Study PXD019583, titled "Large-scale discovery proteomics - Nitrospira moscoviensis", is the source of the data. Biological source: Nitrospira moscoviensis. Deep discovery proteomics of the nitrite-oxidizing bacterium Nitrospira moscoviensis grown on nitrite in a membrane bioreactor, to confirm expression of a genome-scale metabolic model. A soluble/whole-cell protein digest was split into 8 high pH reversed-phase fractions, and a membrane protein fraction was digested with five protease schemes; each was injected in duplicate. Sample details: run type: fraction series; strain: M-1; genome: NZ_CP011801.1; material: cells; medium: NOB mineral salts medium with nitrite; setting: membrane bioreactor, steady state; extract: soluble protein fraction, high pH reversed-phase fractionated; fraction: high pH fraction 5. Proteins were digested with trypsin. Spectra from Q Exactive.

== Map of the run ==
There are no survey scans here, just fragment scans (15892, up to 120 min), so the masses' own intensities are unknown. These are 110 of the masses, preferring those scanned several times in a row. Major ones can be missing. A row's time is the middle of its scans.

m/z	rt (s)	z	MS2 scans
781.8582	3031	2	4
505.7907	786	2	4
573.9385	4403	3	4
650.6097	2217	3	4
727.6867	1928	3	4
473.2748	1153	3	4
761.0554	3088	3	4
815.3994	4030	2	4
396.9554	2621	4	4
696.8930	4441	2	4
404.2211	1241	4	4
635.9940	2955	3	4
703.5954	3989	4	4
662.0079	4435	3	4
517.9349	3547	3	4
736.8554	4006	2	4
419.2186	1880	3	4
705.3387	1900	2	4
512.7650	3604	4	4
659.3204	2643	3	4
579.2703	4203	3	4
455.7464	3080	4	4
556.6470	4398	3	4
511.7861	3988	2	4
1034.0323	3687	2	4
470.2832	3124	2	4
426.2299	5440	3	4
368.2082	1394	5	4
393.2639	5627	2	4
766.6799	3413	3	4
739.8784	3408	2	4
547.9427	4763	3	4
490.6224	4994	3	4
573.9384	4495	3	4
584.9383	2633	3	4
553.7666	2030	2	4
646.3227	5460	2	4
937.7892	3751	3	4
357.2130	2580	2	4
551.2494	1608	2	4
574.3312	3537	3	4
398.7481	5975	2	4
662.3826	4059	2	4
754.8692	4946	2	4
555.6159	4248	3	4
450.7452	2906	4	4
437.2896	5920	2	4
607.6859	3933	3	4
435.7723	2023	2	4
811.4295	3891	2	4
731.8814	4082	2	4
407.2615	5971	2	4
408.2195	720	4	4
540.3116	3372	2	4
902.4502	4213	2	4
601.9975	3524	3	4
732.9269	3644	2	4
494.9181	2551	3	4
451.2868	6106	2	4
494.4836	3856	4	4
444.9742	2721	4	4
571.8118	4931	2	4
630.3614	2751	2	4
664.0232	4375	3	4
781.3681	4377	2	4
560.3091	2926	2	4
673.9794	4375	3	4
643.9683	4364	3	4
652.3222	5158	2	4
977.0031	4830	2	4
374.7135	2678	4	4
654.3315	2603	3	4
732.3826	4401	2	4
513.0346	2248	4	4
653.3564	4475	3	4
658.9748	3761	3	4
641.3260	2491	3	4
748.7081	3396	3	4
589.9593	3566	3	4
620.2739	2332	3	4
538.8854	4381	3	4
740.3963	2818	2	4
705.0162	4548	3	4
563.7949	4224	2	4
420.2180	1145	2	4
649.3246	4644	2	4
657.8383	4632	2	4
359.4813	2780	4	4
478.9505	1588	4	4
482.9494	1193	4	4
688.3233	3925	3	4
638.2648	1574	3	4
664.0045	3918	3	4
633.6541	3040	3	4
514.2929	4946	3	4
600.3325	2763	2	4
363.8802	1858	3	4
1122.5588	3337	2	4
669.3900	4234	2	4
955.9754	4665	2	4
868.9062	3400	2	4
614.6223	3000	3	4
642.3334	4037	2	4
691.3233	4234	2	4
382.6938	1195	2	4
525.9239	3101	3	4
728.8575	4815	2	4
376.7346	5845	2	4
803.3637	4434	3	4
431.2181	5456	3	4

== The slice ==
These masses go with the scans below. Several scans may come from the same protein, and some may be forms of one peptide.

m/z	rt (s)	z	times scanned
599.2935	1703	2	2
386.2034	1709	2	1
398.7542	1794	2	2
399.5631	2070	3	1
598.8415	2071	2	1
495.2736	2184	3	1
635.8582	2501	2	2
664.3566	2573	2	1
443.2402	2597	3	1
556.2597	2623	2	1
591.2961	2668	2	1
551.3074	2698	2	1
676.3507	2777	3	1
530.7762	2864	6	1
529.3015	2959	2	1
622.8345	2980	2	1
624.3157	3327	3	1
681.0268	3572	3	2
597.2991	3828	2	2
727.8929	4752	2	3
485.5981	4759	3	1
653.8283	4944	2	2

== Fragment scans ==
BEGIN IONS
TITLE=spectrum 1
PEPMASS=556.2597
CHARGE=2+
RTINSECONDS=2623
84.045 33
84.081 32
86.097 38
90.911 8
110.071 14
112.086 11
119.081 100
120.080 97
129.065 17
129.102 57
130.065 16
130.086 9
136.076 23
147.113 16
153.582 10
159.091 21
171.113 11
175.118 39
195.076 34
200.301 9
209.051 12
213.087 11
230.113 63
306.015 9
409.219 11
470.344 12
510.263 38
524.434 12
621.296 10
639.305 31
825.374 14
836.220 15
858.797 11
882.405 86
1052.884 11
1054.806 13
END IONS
Candidates: {"TQGWETSFR": "high"}
Assignments: {"imm. F": 120.080, "y7": 882.405, "b2": 230.113, "y1": 175.118, "y4": 510.263, "imm. E-H2O": 84.045, "y5": 639.305, "imm. W": 159.091, "y6": 825.374, "y3": 409.219, "imm. R-NH3": 112.086, "b2-NH3": 213.087, "y5-H2O": 621.296}

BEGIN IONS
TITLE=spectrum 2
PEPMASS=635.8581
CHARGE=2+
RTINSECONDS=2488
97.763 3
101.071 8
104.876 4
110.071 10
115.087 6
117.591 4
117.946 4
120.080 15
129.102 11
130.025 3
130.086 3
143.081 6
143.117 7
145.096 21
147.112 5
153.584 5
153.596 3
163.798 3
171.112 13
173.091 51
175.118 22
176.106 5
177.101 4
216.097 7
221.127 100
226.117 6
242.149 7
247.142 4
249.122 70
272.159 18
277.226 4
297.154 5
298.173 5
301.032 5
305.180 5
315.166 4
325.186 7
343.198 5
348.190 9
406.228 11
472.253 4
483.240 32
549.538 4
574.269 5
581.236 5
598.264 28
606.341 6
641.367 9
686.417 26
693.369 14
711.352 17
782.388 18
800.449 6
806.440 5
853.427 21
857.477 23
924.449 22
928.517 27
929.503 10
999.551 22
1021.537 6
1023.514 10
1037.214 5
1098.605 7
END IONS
Candidates: {"TAVAAGNPTLSLR": "high"}
Assignments: {"b2": 173.091, "y9": 928.517, "y6": 686.417, "y8": 857.477, "y10": 999.551, "y1": 175.118, "a2": 145.096, "b3": 272.159, "y11": 1098.605, "int(AVA)": 242.149, "b4-H2O": 325.186, "y7": 800.449, "b4": 343.198}
Another precursor seems to contribute: TFTNISTVTGTK, 2+, precursor 635.33. Ions: y1 147.112, b2 249.122, y3 305.180, y4 406.228, y6 606.341, y7 693.369

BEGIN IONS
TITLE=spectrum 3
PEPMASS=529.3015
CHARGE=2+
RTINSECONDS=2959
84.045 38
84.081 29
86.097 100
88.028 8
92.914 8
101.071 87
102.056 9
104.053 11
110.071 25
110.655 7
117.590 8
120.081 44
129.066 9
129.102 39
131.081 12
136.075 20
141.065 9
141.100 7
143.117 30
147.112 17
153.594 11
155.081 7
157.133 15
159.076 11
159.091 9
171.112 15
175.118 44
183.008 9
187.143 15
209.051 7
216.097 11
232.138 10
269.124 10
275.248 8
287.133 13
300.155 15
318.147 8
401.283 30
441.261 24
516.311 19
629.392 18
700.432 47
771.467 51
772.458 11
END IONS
Candidates: {"ASQAALDLLR": "high"}
Assignments: {"imm. L/I": 86.097, "imm. Q": 101.071, "y7": 771.467, "y6": 700.432, "y1": 175.118, "imm. Q-NH3": 84.045, "y3": 401.283, "y8-H2O^2+": 441.261, "y4": 516.311, "y5": 629.392, "int(ALD)": 300.155, "b3": 287.133, "a2": 131.081, "b2": 159.076, "int(SQ)": 216.097, "b3-H2O": 269.124, "b2-H2O": 141.065}

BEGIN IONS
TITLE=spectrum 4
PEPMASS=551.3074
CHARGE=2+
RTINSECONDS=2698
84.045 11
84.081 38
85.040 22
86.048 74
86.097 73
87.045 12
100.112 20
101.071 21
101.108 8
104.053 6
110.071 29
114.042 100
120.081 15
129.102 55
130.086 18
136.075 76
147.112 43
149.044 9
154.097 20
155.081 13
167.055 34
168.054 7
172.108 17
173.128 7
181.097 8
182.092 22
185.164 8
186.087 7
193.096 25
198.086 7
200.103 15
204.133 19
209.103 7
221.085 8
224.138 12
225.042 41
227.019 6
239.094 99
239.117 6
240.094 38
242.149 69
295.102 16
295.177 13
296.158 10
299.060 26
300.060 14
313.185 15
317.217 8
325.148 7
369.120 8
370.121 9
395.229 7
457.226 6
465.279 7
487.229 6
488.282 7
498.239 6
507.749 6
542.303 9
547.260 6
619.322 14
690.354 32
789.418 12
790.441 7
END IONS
Candidates: {"QALVAMGNLGK": "high"}
Assignments: {"imm. L/I": 86.097, "y1-H2O": 129.102, "y1": 147.112, "imm. K-NH3": 84.081, "y7": 690.354, "b2-H2O": 182.092, "a1": 101.071, "y2": 204.133, "y1-NH3": 130.086, "a2": 172.108, "b3": 313.185, "b2": 200.103, "y6": 619.322, "b3-H2O": 295.177, "y8": 789.418, "imm. Q-NH3": 84.045, "b3-NH3": 296.158, "p-H2O^2+": 542.303, "imm. K": 101.108, "y3": 317.217, "y5": 488.282, "b5-H2O": 465.279, "b4-NH3": 395.229, "imm. M": 104.053}

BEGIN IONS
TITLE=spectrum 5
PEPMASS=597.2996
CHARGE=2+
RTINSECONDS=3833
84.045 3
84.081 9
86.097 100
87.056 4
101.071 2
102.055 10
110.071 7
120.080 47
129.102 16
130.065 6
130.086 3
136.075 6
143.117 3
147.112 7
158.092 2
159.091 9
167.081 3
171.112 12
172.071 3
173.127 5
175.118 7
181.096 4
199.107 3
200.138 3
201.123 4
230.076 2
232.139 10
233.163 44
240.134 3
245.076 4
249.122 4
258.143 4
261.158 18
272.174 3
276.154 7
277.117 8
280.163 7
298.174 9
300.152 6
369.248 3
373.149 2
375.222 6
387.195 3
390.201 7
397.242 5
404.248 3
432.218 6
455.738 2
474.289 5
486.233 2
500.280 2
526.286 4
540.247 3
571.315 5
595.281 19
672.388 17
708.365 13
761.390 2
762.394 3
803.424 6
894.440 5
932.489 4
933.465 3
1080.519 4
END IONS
Candidates: {"LGEWLYAEGR": "high"}
Assignments: {"imm. L/I": 86.097, "y5": 595.281, "y6": 708.365, "b2": 171.112, "imm. E": 102.055, "y2": 232.139, "imm. W": 159.091, "y1": 175.118, "y4": 432.218, "imm. Y": 136.075, "b3": 300.152, "y7": 894.440, "imm. E-H2O": 84.045, "a2": 143.117, "y1-NH3": 158.092, "b4": 486.233, "int(GEW)": 373.149}

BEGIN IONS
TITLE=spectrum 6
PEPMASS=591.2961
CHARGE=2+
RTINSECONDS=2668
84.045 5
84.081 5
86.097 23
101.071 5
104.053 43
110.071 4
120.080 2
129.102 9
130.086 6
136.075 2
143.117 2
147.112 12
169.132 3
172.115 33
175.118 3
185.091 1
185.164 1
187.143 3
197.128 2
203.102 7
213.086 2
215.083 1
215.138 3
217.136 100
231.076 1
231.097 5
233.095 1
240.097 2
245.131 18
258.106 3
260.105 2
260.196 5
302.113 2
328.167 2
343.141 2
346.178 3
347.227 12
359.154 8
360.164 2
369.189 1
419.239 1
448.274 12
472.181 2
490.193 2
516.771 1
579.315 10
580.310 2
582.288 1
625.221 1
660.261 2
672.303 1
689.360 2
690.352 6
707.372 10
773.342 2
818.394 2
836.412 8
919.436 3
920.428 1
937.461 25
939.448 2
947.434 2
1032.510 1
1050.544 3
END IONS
Candidates: {"MLTEQMTSLK": "high"}
Assignments: {"a2": 217.136, "imm. M": 104.053, "y8": 937.461, "imm. L/I": 86.097, "b2": 245.131, "y1": 147.112, "y3": 347.227, "y4": 448.274, "y6": 707.372, "y5": 579.315, "y1-H2O": 129.102, "y7": 836.412, "int(TEQ)": 359.154, "int(TE-CO)": 203.102, "y1-NH3": 130.086, "y6-NH3": 690.352, "imm. K-NH3": 84.081, "imm. Q": 101.071, "int(TE)": 231.097, "y2": 260.196, "imm. E-H2O": 84.045, "y9": 1050.544, "b3": 346.178, "int(LT)": 215.138, "int(EQ)": 258.106, "int(LT-CO)": 187.143, "int(QM)": 260.105, "int(EQ-H2O)": 240.097, "y6-H2O": 689.360, "int(LT-H2O)": 197.128, "b3-H2O": 328.167, "int(TE-H2O)": 213.086, "int(TEQM)": 490.193, "y9-H2O^2+": 516.771, "int(MT)": 233.095, "y8-NH3": 920.428, "int(MT-H2O)": 215.083, "p-H2O^2+": 582.288}

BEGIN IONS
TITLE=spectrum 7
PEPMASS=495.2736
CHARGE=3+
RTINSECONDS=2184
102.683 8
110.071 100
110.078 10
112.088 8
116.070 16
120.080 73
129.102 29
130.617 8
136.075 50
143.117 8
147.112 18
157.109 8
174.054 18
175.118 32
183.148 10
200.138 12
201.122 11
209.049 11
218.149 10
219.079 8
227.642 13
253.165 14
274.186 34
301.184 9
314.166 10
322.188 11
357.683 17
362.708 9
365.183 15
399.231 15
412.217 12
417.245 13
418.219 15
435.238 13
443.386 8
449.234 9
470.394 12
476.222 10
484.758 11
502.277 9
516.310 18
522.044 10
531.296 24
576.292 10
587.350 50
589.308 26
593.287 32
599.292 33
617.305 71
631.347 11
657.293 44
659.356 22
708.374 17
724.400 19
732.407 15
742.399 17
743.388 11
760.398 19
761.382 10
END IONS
Candidates: {"RNFIQTHALEVR": "high"}
Assignments: {"imm. H": 110.071, "imm. F": 120.080, "y5": 587.350, "y2": 274.186, "y1": 175.118, "b4": 531.296, "b5": 659.356, "b6": 760.398, "y6": 724.400, "y4": 516.310, "b6-H2O": 742.399, "b3": 418.219, "a6": 732.407, "b6-NH3": 743.388, "int(HAL)": 322.188, "b8^2+": 484.758, "y6^2+": 362.708, "b7^2+": 449.234, "y1-H2O": 157.109, "imm. R-NH3": 112.088}

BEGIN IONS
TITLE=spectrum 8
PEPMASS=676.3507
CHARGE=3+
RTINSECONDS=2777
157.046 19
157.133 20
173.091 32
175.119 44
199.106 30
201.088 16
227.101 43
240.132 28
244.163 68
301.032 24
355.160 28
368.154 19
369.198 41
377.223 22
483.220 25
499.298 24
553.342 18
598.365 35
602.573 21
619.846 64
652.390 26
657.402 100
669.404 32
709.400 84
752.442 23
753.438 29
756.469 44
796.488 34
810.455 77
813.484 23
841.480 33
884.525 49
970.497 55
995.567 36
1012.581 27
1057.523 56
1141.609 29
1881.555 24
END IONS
Candidates: {"RQLTVATAESC(cam)TGGLIGHR": "high"}
Assignments: {"y7": 709.400, "y8": 810.455, "y10": 1057.523, "y9": 970.497, "y1": 175.119, "y3": 369.198, "b5": 598.365, "b8": 841.480, "int(AT)": 173.091, "b6": 669.404, "b7-NH3": 753.438, "y6": 652.390, "b4": 499.298, "b7-H2O": 752.442, "b7-NH3^2+": 377.223, "int(AE)": 201.088}

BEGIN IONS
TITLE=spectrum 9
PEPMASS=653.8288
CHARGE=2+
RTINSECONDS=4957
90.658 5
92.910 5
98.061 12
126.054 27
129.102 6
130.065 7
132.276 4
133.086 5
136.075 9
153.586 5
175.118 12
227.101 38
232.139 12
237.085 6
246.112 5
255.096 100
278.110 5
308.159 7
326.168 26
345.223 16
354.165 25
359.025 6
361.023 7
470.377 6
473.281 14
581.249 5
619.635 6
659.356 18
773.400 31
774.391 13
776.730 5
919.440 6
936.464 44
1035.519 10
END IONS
Candidates: {"EGFSIHYQAVR": "medium"}
Assignments: {"y6": 773.400, "y3": 345.223, "y4": 473.281, "y1": 175.118, "imm. Y": 136.075}

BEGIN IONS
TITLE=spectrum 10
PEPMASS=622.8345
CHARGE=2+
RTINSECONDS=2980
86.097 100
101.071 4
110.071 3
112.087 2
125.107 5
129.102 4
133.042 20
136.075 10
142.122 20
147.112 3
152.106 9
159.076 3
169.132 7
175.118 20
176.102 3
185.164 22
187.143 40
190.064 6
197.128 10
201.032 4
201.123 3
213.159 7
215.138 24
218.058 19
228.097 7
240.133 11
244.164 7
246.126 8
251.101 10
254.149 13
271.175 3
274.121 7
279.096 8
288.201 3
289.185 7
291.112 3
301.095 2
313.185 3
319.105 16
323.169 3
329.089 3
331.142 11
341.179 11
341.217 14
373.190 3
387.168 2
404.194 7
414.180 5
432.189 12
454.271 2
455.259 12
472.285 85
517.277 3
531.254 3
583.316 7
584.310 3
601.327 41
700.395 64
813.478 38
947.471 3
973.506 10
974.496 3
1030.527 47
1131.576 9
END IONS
Candidates: {"LTGC(cam)LVEPSLR": "high"}
Assignments: {"imm. L/I": 86.097, "y4": 472.285, "y6": 700.395, "y9": 1030.527, "y5": 601.327, "a2": 187.143, "y7": 813.478, "b2": 215.138, "int(LV-CO)": 185.164, "y1": 175.118, "imm. C(cam)": 133.042, "int(GC(cam))": 218.058, "int(TGC(cam))": 319.105, "b3-H2O": 254.149, "b4": 432.189, "y4-NH3": 455.259, "int(GC(cam)L)": 331.142, "b2-H2O": 197.128, "y8": 973.506, "y10": 1131.576, "int(C(cam)L-CO)": 246.126, "a3": 244.164, "y5-H2O": 583.316, "int(LV)": 213.159, "a4": 404.194, "int(C(cam)L)": 274.121, "int(GC(cam)-CO)": 190.064, "b4-H2O": 414.180, "y2-NH3": 271.175, "int(SL)": 201.123, "int(C(cam)LV)": 373.190, "int(TG)": 159.076, "y2": 288.201, "y4-H2O": 454.271, "int(TGC(cam)-H2O)": 301.095, "imm. R-NH3": 112.087}

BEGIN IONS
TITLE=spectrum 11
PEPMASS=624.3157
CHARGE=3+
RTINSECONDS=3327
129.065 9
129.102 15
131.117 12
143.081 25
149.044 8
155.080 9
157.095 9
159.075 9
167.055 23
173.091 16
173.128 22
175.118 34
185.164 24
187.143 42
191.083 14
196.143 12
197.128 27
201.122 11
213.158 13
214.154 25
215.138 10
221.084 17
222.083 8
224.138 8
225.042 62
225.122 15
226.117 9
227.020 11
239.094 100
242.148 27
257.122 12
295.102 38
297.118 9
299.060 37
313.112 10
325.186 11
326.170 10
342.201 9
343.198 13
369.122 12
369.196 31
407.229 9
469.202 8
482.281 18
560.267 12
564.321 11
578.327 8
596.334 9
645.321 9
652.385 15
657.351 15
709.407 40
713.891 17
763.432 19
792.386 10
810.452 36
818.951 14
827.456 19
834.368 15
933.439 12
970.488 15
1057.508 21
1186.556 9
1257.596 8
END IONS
Against scan 8, the neutral mass is about 156.10 Da lighter. The peaks in common include scan 8's y1, y3, y6, y7, y8, y9 and y10. Shifted by that mass: scan 8's b4 to 343.198 (b3 here).
Candidates: {"QLTVATAESC(cam)TGGLIGHR": "high"}
Assignments: {"y7": 709.407, "y8": 810.452, "y1": 175.118, "y3": 369.196, "b2": 242.148, "a2": 214.154, "y10": 1057.508, "y4": 482.281, "y6": 652.385, "y9": 970.488, "b2-NH3": 225.122, "b3": 343.198, "b3-H2O": 325.186, "b3-NH3": 326.170, "y11": 1186.556, "b6-H2O": 596.334, "b2-H2O": 224.138, "y12": 1257.596}

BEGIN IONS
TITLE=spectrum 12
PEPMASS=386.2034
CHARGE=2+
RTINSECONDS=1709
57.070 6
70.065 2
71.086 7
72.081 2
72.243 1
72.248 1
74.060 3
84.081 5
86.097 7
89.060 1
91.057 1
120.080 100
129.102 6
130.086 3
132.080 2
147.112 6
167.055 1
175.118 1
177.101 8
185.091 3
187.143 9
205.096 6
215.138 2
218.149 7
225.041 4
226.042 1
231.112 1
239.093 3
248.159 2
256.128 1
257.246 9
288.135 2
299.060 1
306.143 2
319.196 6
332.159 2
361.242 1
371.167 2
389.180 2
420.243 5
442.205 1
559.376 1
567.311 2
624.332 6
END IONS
Candidates: {"FGFTTAK": "high"}
Assignments: {"imm. F": 120.080, "a2": 177.101, "y2": 218.149, "b2": 205.096, "y6": 624.332, "y1": 147.112, "y3": 319.196, "y1-H2O": 129.102, "imm. K-NH3": 84.081, "y4": 420.243, "y1-NH3": 130.086, "imm. T": 74.060, "y5": 567.311, "int(GFT)": 306.143, "int(GFT-H2O)": 288.135}

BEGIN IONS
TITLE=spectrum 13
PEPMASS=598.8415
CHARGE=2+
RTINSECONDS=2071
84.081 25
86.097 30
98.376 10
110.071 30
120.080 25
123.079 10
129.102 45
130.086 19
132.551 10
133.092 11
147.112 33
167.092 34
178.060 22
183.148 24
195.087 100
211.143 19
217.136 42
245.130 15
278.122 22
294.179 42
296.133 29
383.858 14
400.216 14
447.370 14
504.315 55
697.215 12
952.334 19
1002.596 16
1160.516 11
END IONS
Candidates: {"GHTVQAVPIFK": "high"}
Assignments: {"b2": 195.087, "y4": 504.315, "y1-H2O": 129.102, "y2": 294.179, "a2": 167.092, "y1": 147.112, "imm. H": 110.071, "imm. L/I": 86.097, "b3": 296.133, "imm. F": 120.080, "imm. K-NH3": 84.081, "int(PI-CO)": 183.148, "b3-H2O": 278.122, "y1-NH3": 130.086, "int(PI)": 211.143, "y9": 1002.596, "int(TVQA)": 400.216}

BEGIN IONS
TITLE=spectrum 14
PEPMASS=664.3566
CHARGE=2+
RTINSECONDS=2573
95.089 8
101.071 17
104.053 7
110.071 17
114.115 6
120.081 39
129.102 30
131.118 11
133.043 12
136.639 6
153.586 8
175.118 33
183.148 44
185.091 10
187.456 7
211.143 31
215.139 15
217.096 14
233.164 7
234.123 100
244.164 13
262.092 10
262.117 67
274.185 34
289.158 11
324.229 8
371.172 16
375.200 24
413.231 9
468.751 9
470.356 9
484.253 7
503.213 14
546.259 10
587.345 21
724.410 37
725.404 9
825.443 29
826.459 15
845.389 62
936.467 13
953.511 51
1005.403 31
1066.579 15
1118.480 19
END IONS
Against scan 7, this peptide measures about 156.10 Da lighter. Shared peaks include scan 7's y1, y2, y5 and y6. Moved by the same mass: scan 7's b3 to 262.117 (b2 here), b4 to 375.200 (b3 here).
Candidates: {"NFIQTHALEVR": "high"}
Assignments: {"a2": 234.123, "b2": 262.117, "y8": 953.511, "imm. F": 120.081, "y6": 724.410, "y2": 274.185, "y1": 175.118, "y7": 825.443, "b3": 375.200, "y5": 587.345, "imm. H": 110.071, "imm. Q": 101.071, "y9": 1066.579, "y7^2+": 413.231, "y8-NH3^2+": 468.751}
Another precursor seems to contribute: LPLC(cam)PMAQENR, 2+, precursor 664.82. Ions: b2 211.143, y2 289.158, b3 324.229, b4 484.253, y4 546.259, y7 845.389

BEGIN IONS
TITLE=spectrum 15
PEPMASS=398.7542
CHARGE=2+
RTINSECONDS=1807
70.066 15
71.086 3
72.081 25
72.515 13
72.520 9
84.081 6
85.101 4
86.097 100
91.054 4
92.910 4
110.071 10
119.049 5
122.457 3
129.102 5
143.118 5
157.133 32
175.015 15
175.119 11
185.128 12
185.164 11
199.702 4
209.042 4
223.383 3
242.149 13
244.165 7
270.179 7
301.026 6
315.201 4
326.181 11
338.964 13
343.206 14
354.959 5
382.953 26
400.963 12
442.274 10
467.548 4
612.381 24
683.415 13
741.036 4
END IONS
Candidates: {"LAGLVPAR": "high"}
Assignments: {"imm. L/I": 86.097, "a2": 157.133, "imm. V": 72.081, "y6": 612.381, "imm. P": 70.066, "y3": 343.206, "b3": 242.149, "y7": 683.415, "b2": 185.128, "y1": 175.119, "y3-NH3": 326.181, "y4": 442.274, "int(GLV)": 270.179}

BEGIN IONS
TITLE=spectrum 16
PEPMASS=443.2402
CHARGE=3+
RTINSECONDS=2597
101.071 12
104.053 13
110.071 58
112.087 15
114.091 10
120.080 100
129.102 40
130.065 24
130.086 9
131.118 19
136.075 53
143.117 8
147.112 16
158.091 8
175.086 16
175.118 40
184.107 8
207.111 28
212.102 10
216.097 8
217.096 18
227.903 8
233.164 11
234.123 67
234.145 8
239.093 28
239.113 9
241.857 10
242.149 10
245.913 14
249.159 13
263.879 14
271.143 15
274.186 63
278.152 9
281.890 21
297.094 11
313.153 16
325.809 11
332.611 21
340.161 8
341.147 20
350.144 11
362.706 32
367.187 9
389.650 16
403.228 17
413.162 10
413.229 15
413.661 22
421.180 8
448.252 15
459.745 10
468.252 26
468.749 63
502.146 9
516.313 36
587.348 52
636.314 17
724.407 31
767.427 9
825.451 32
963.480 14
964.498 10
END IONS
Same neutral mass as scan 14, in a different charge state and at about the same time. Shared peaks include that scan's y1, y2, y5, y6, y7 and y7^2+.
Candidates: {"NFIQTHALEVR": "high"}
Assignments: {"imm. F": 120.080, "a2": 234.123, "y8-NH3^2+": 468.749, "y2": 274.186, "imm. H": 110.071, "y5": 587.348, "y1": 175.118, "y4": 516.313, "y6^2+": 362.706, "y7": 825.451, "y6": 724.407, "y8-H2O^2+": 468.252, "y3": 403.228, "y7^2+": 413.229, "imm. R-NH3": 112.087, "imm. Q": 101.071, "int(IQ)": 242.149, "int(TH)": 239.113, "y1-NH3": 158.091}

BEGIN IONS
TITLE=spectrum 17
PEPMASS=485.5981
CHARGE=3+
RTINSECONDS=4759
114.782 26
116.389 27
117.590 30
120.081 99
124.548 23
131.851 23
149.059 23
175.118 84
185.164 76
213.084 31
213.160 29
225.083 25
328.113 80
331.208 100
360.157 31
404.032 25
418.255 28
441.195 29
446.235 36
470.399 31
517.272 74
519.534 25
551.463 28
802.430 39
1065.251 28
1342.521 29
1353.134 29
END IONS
Candidates: {"VLPDDLATLADGVR": "fairly high"}
Assignments: {"y3": 331.208, "y1": 175.118, "int(PDD)": 328.113, "a2": 185.164, "y5": 517.272, "y4": 446.235, "int(LPDD)": 441.195, "b2": 213.160}

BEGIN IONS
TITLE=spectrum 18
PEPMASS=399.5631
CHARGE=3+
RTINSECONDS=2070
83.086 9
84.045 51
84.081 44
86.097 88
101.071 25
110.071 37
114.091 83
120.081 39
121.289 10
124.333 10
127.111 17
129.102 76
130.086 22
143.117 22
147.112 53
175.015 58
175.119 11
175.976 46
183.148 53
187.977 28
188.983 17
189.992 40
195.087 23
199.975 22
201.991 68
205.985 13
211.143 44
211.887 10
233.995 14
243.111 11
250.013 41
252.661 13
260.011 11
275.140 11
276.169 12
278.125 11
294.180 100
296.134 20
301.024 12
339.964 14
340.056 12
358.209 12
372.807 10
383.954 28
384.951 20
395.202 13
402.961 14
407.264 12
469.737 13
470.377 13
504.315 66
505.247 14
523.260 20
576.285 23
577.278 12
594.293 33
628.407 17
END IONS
The same neutral mass as scan 13, in a different charge state and at about the same time. The peaks in common include scan 13's b2, b3, y1, y2 and y4.
Candidates: {"GHTVQAVPIFK": "high"}
Assignments: {"y2": 294.180, "imm. L/I": 86.097, "y1-H2O": 129.102, "y4": 504.315, "y1": 147.112, "imm. Q-NH3": 84.045, "imm. K-NH3": 84.081, "imm. F": 120.081, "imm. H": 110.071, "b6": 594.293, "imm. Q": 101.071, "b2": 195.087, "b6-H2O": 576.285, "y1-NH3": 130.086, "b5": 523.260, "b3": 296.134, "b5-H2O": 505.247, "b4": 395.202, "y4^2+": 252.661, "y3": 407.264, "y2-H2O": 276.169, "int(PIF)": 358.209, "b3-H2O": 278.125}

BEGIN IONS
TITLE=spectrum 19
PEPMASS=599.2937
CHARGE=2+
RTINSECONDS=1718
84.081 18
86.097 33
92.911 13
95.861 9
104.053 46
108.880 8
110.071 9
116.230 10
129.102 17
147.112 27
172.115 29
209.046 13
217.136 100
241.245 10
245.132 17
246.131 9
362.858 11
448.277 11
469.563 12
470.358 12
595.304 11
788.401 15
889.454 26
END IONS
Compared with scan 6, this peptide measures about 16.00 Da heavier. The peaks in common include scan 6's b2, y1 and y4. Shifted by that mass: scan 6's y5 to 595.304.
Candidates: {"MLTEQM(ox)TSLK": "fairly high"}
Assignments: {"a2": 217.136, "imm. M": 104.053, "imm. L/I": 86.097, "y1": 147.112, "imm. K-NH3": 84.081, "b2": 245.132, "y1-H2O": 129.102, "y4": 448.277, "y5": 595.304}

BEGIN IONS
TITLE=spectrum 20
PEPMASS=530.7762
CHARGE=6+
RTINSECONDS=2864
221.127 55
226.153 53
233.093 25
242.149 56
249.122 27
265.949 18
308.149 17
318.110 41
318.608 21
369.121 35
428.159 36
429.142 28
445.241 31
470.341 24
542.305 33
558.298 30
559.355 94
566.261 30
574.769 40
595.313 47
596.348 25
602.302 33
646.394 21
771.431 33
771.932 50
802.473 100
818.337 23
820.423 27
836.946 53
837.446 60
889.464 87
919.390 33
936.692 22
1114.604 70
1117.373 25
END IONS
Candidates: unassigned

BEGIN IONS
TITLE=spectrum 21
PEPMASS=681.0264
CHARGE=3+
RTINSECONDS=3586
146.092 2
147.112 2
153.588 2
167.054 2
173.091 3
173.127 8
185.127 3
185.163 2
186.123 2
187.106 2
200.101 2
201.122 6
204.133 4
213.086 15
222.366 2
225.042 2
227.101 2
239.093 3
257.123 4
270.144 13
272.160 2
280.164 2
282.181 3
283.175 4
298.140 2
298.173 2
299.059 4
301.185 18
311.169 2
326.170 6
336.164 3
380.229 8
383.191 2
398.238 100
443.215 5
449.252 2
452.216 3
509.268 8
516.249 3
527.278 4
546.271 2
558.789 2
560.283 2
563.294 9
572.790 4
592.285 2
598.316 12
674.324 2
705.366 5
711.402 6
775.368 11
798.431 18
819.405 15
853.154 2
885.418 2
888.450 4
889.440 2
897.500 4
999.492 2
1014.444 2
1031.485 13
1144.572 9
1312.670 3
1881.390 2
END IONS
Candidates: {"GAQPTHLNPDLVSLAEPPGK": "high"}
Assignments: {"y4": 398.238, "y3": 301.185, "y8": 798.431, "b8": 819.405, "int(PD)": 213.086, "b10": 1031.485, "y6": 598.316, "b11": 1144.572, "int(PTHLN)": 563.294, "int(SL-CO)": 173.127, "y5-H2O": 509.268, "y4-H2O": 380.229, "int(SL)": 201.122, "y7": 711.402, "int(PDL)": 326.170, "b7": 705.366, "y9": 897.500, "y5": 527.278, "y2": 204.133, "b3": 257.123, "y3-H2O": 283.175, "b11^2+": 572.790, "b4-H2O": 336.164, "b10^2+": 516.249, "int(LA)": 185.127, "b13-H2O": 1312.670, "y1": 147.112, "b6": 592.285, "int(AEP)": 298.140, "int(EP)": 227.101, "y9^2+": 449.252, "int(SLA)": 272.160, "y2-NH3": 187.106, "y2-H2O": 186.123, "int(AQ)": 200.101}

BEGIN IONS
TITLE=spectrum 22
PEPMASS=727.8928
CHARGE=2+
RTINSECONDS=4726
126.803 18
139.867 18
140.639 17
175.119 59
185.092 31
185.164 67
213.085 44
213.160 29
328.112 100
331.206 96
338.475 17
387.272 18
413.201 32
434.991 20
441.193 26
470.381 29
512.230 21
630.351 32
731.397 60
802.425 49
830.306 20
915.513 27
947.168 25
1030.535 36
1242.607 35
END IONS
Same neutral mass as scan 17, in a different charge state. Recurring here: scan 17's b2, y1 and y3.
Candidates: {"VLPDDLATLADGVR": "high"}
Assignments: {"int(PDD)": 328.112, "y3": 331.206, "a2": 185.164, "y7": 731.397, "y1": 175.119, "y8": 802.425, "int(PD)": 213.085, "y10": 1030.535, "y12": 1242.607, "y6": 630.351, "int(PD-CO)": 185.092, "b2": 213.160, "y9": 915.513, "int(LPDD)": 441.193, "int(PDDLA)": 512.230}

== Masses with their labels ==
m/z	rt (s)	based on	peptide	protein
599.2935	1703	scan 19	MLTEQM(ox)TSLK	ftsH
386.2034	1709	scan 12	FGFTTAK	Uncharacterized protein (A0A0K2GEW9)
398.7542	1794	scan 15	LAGLVPAR	cinA
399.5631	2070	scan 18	GHTVQAVPIFK	pepM
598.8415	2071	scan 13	GHTVQAVPIFK	pepM
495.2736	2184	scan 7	RNFIQTHALEVR	gyrB
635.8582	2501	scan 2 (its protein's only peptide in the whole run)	TAVAAGNPTLSLR	Uncharacterized protein (A0A0K2G7J4) (rests on one peptide)
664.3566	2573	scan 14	NFIQTHALEVR	gyrB
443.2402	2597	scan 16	NFIQTHALEVR	gyrB
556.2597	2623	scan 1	TQGWETSFR	Putative Vitamin B12 transporter BtuB (A0A0K2GBC1)
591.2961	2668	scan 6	MLTEQMTSLK	ftsH
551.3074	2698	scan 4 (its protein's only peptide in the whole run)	QALVAMGNLGK	HEAT repeat domain-containing protein (A0A0K2G6N6) (rests on one peptide)
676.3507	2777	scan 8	RQLTVATAESC(cam)TGGLIGHR	cinA
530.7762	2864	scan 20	unknown	-
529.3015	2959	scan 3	ASQAALDLLR	cinA
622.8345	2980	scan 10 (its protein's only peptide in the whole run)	LTGC(cam)LVEPSLR	glnS (rests on one peptide)
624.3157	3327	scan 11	QLTVATAESC(cam)TGGLIGHR	cinA
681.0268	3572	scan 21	GAQPTHLNPDLVSLAEPPGK	pepM
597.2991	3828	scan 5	LGEWLYAEGR	cinA
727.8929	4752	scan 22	VLPDDLATLADGVR	cinA
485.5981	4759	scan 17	VLPDDLATLADGVR	cinA
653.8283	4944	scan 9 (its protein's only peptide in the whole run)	EGFSIHYQAVR (uncertain)	Uncharacterized protein (A0A0K2GFZ7), if the peptide is right (rests on one peptide)

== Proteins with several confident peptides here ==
- Scans 3, 5, 8, 11, 15, 17 and 22: 6 peptides of CinA-like protein (cinA, A0A0K2GDC1). These scans cover residues 211-218, 244-257, 260-269, 283-301 and 412-421 of its 430 residues.
- Scans 7, 14 and 16: 2 peptides of DNA gyrase subunit B (gyrB, A0A0K2G792). These scans cover residues 807-818 of its 822 residues.
- Scans 13, 18 and 21: 2 peptides of Phosphoenolpyruvate mutase (pepM, A0A0K2G853). These scans cover residues 427-446 and 529-539 of its 559 residues.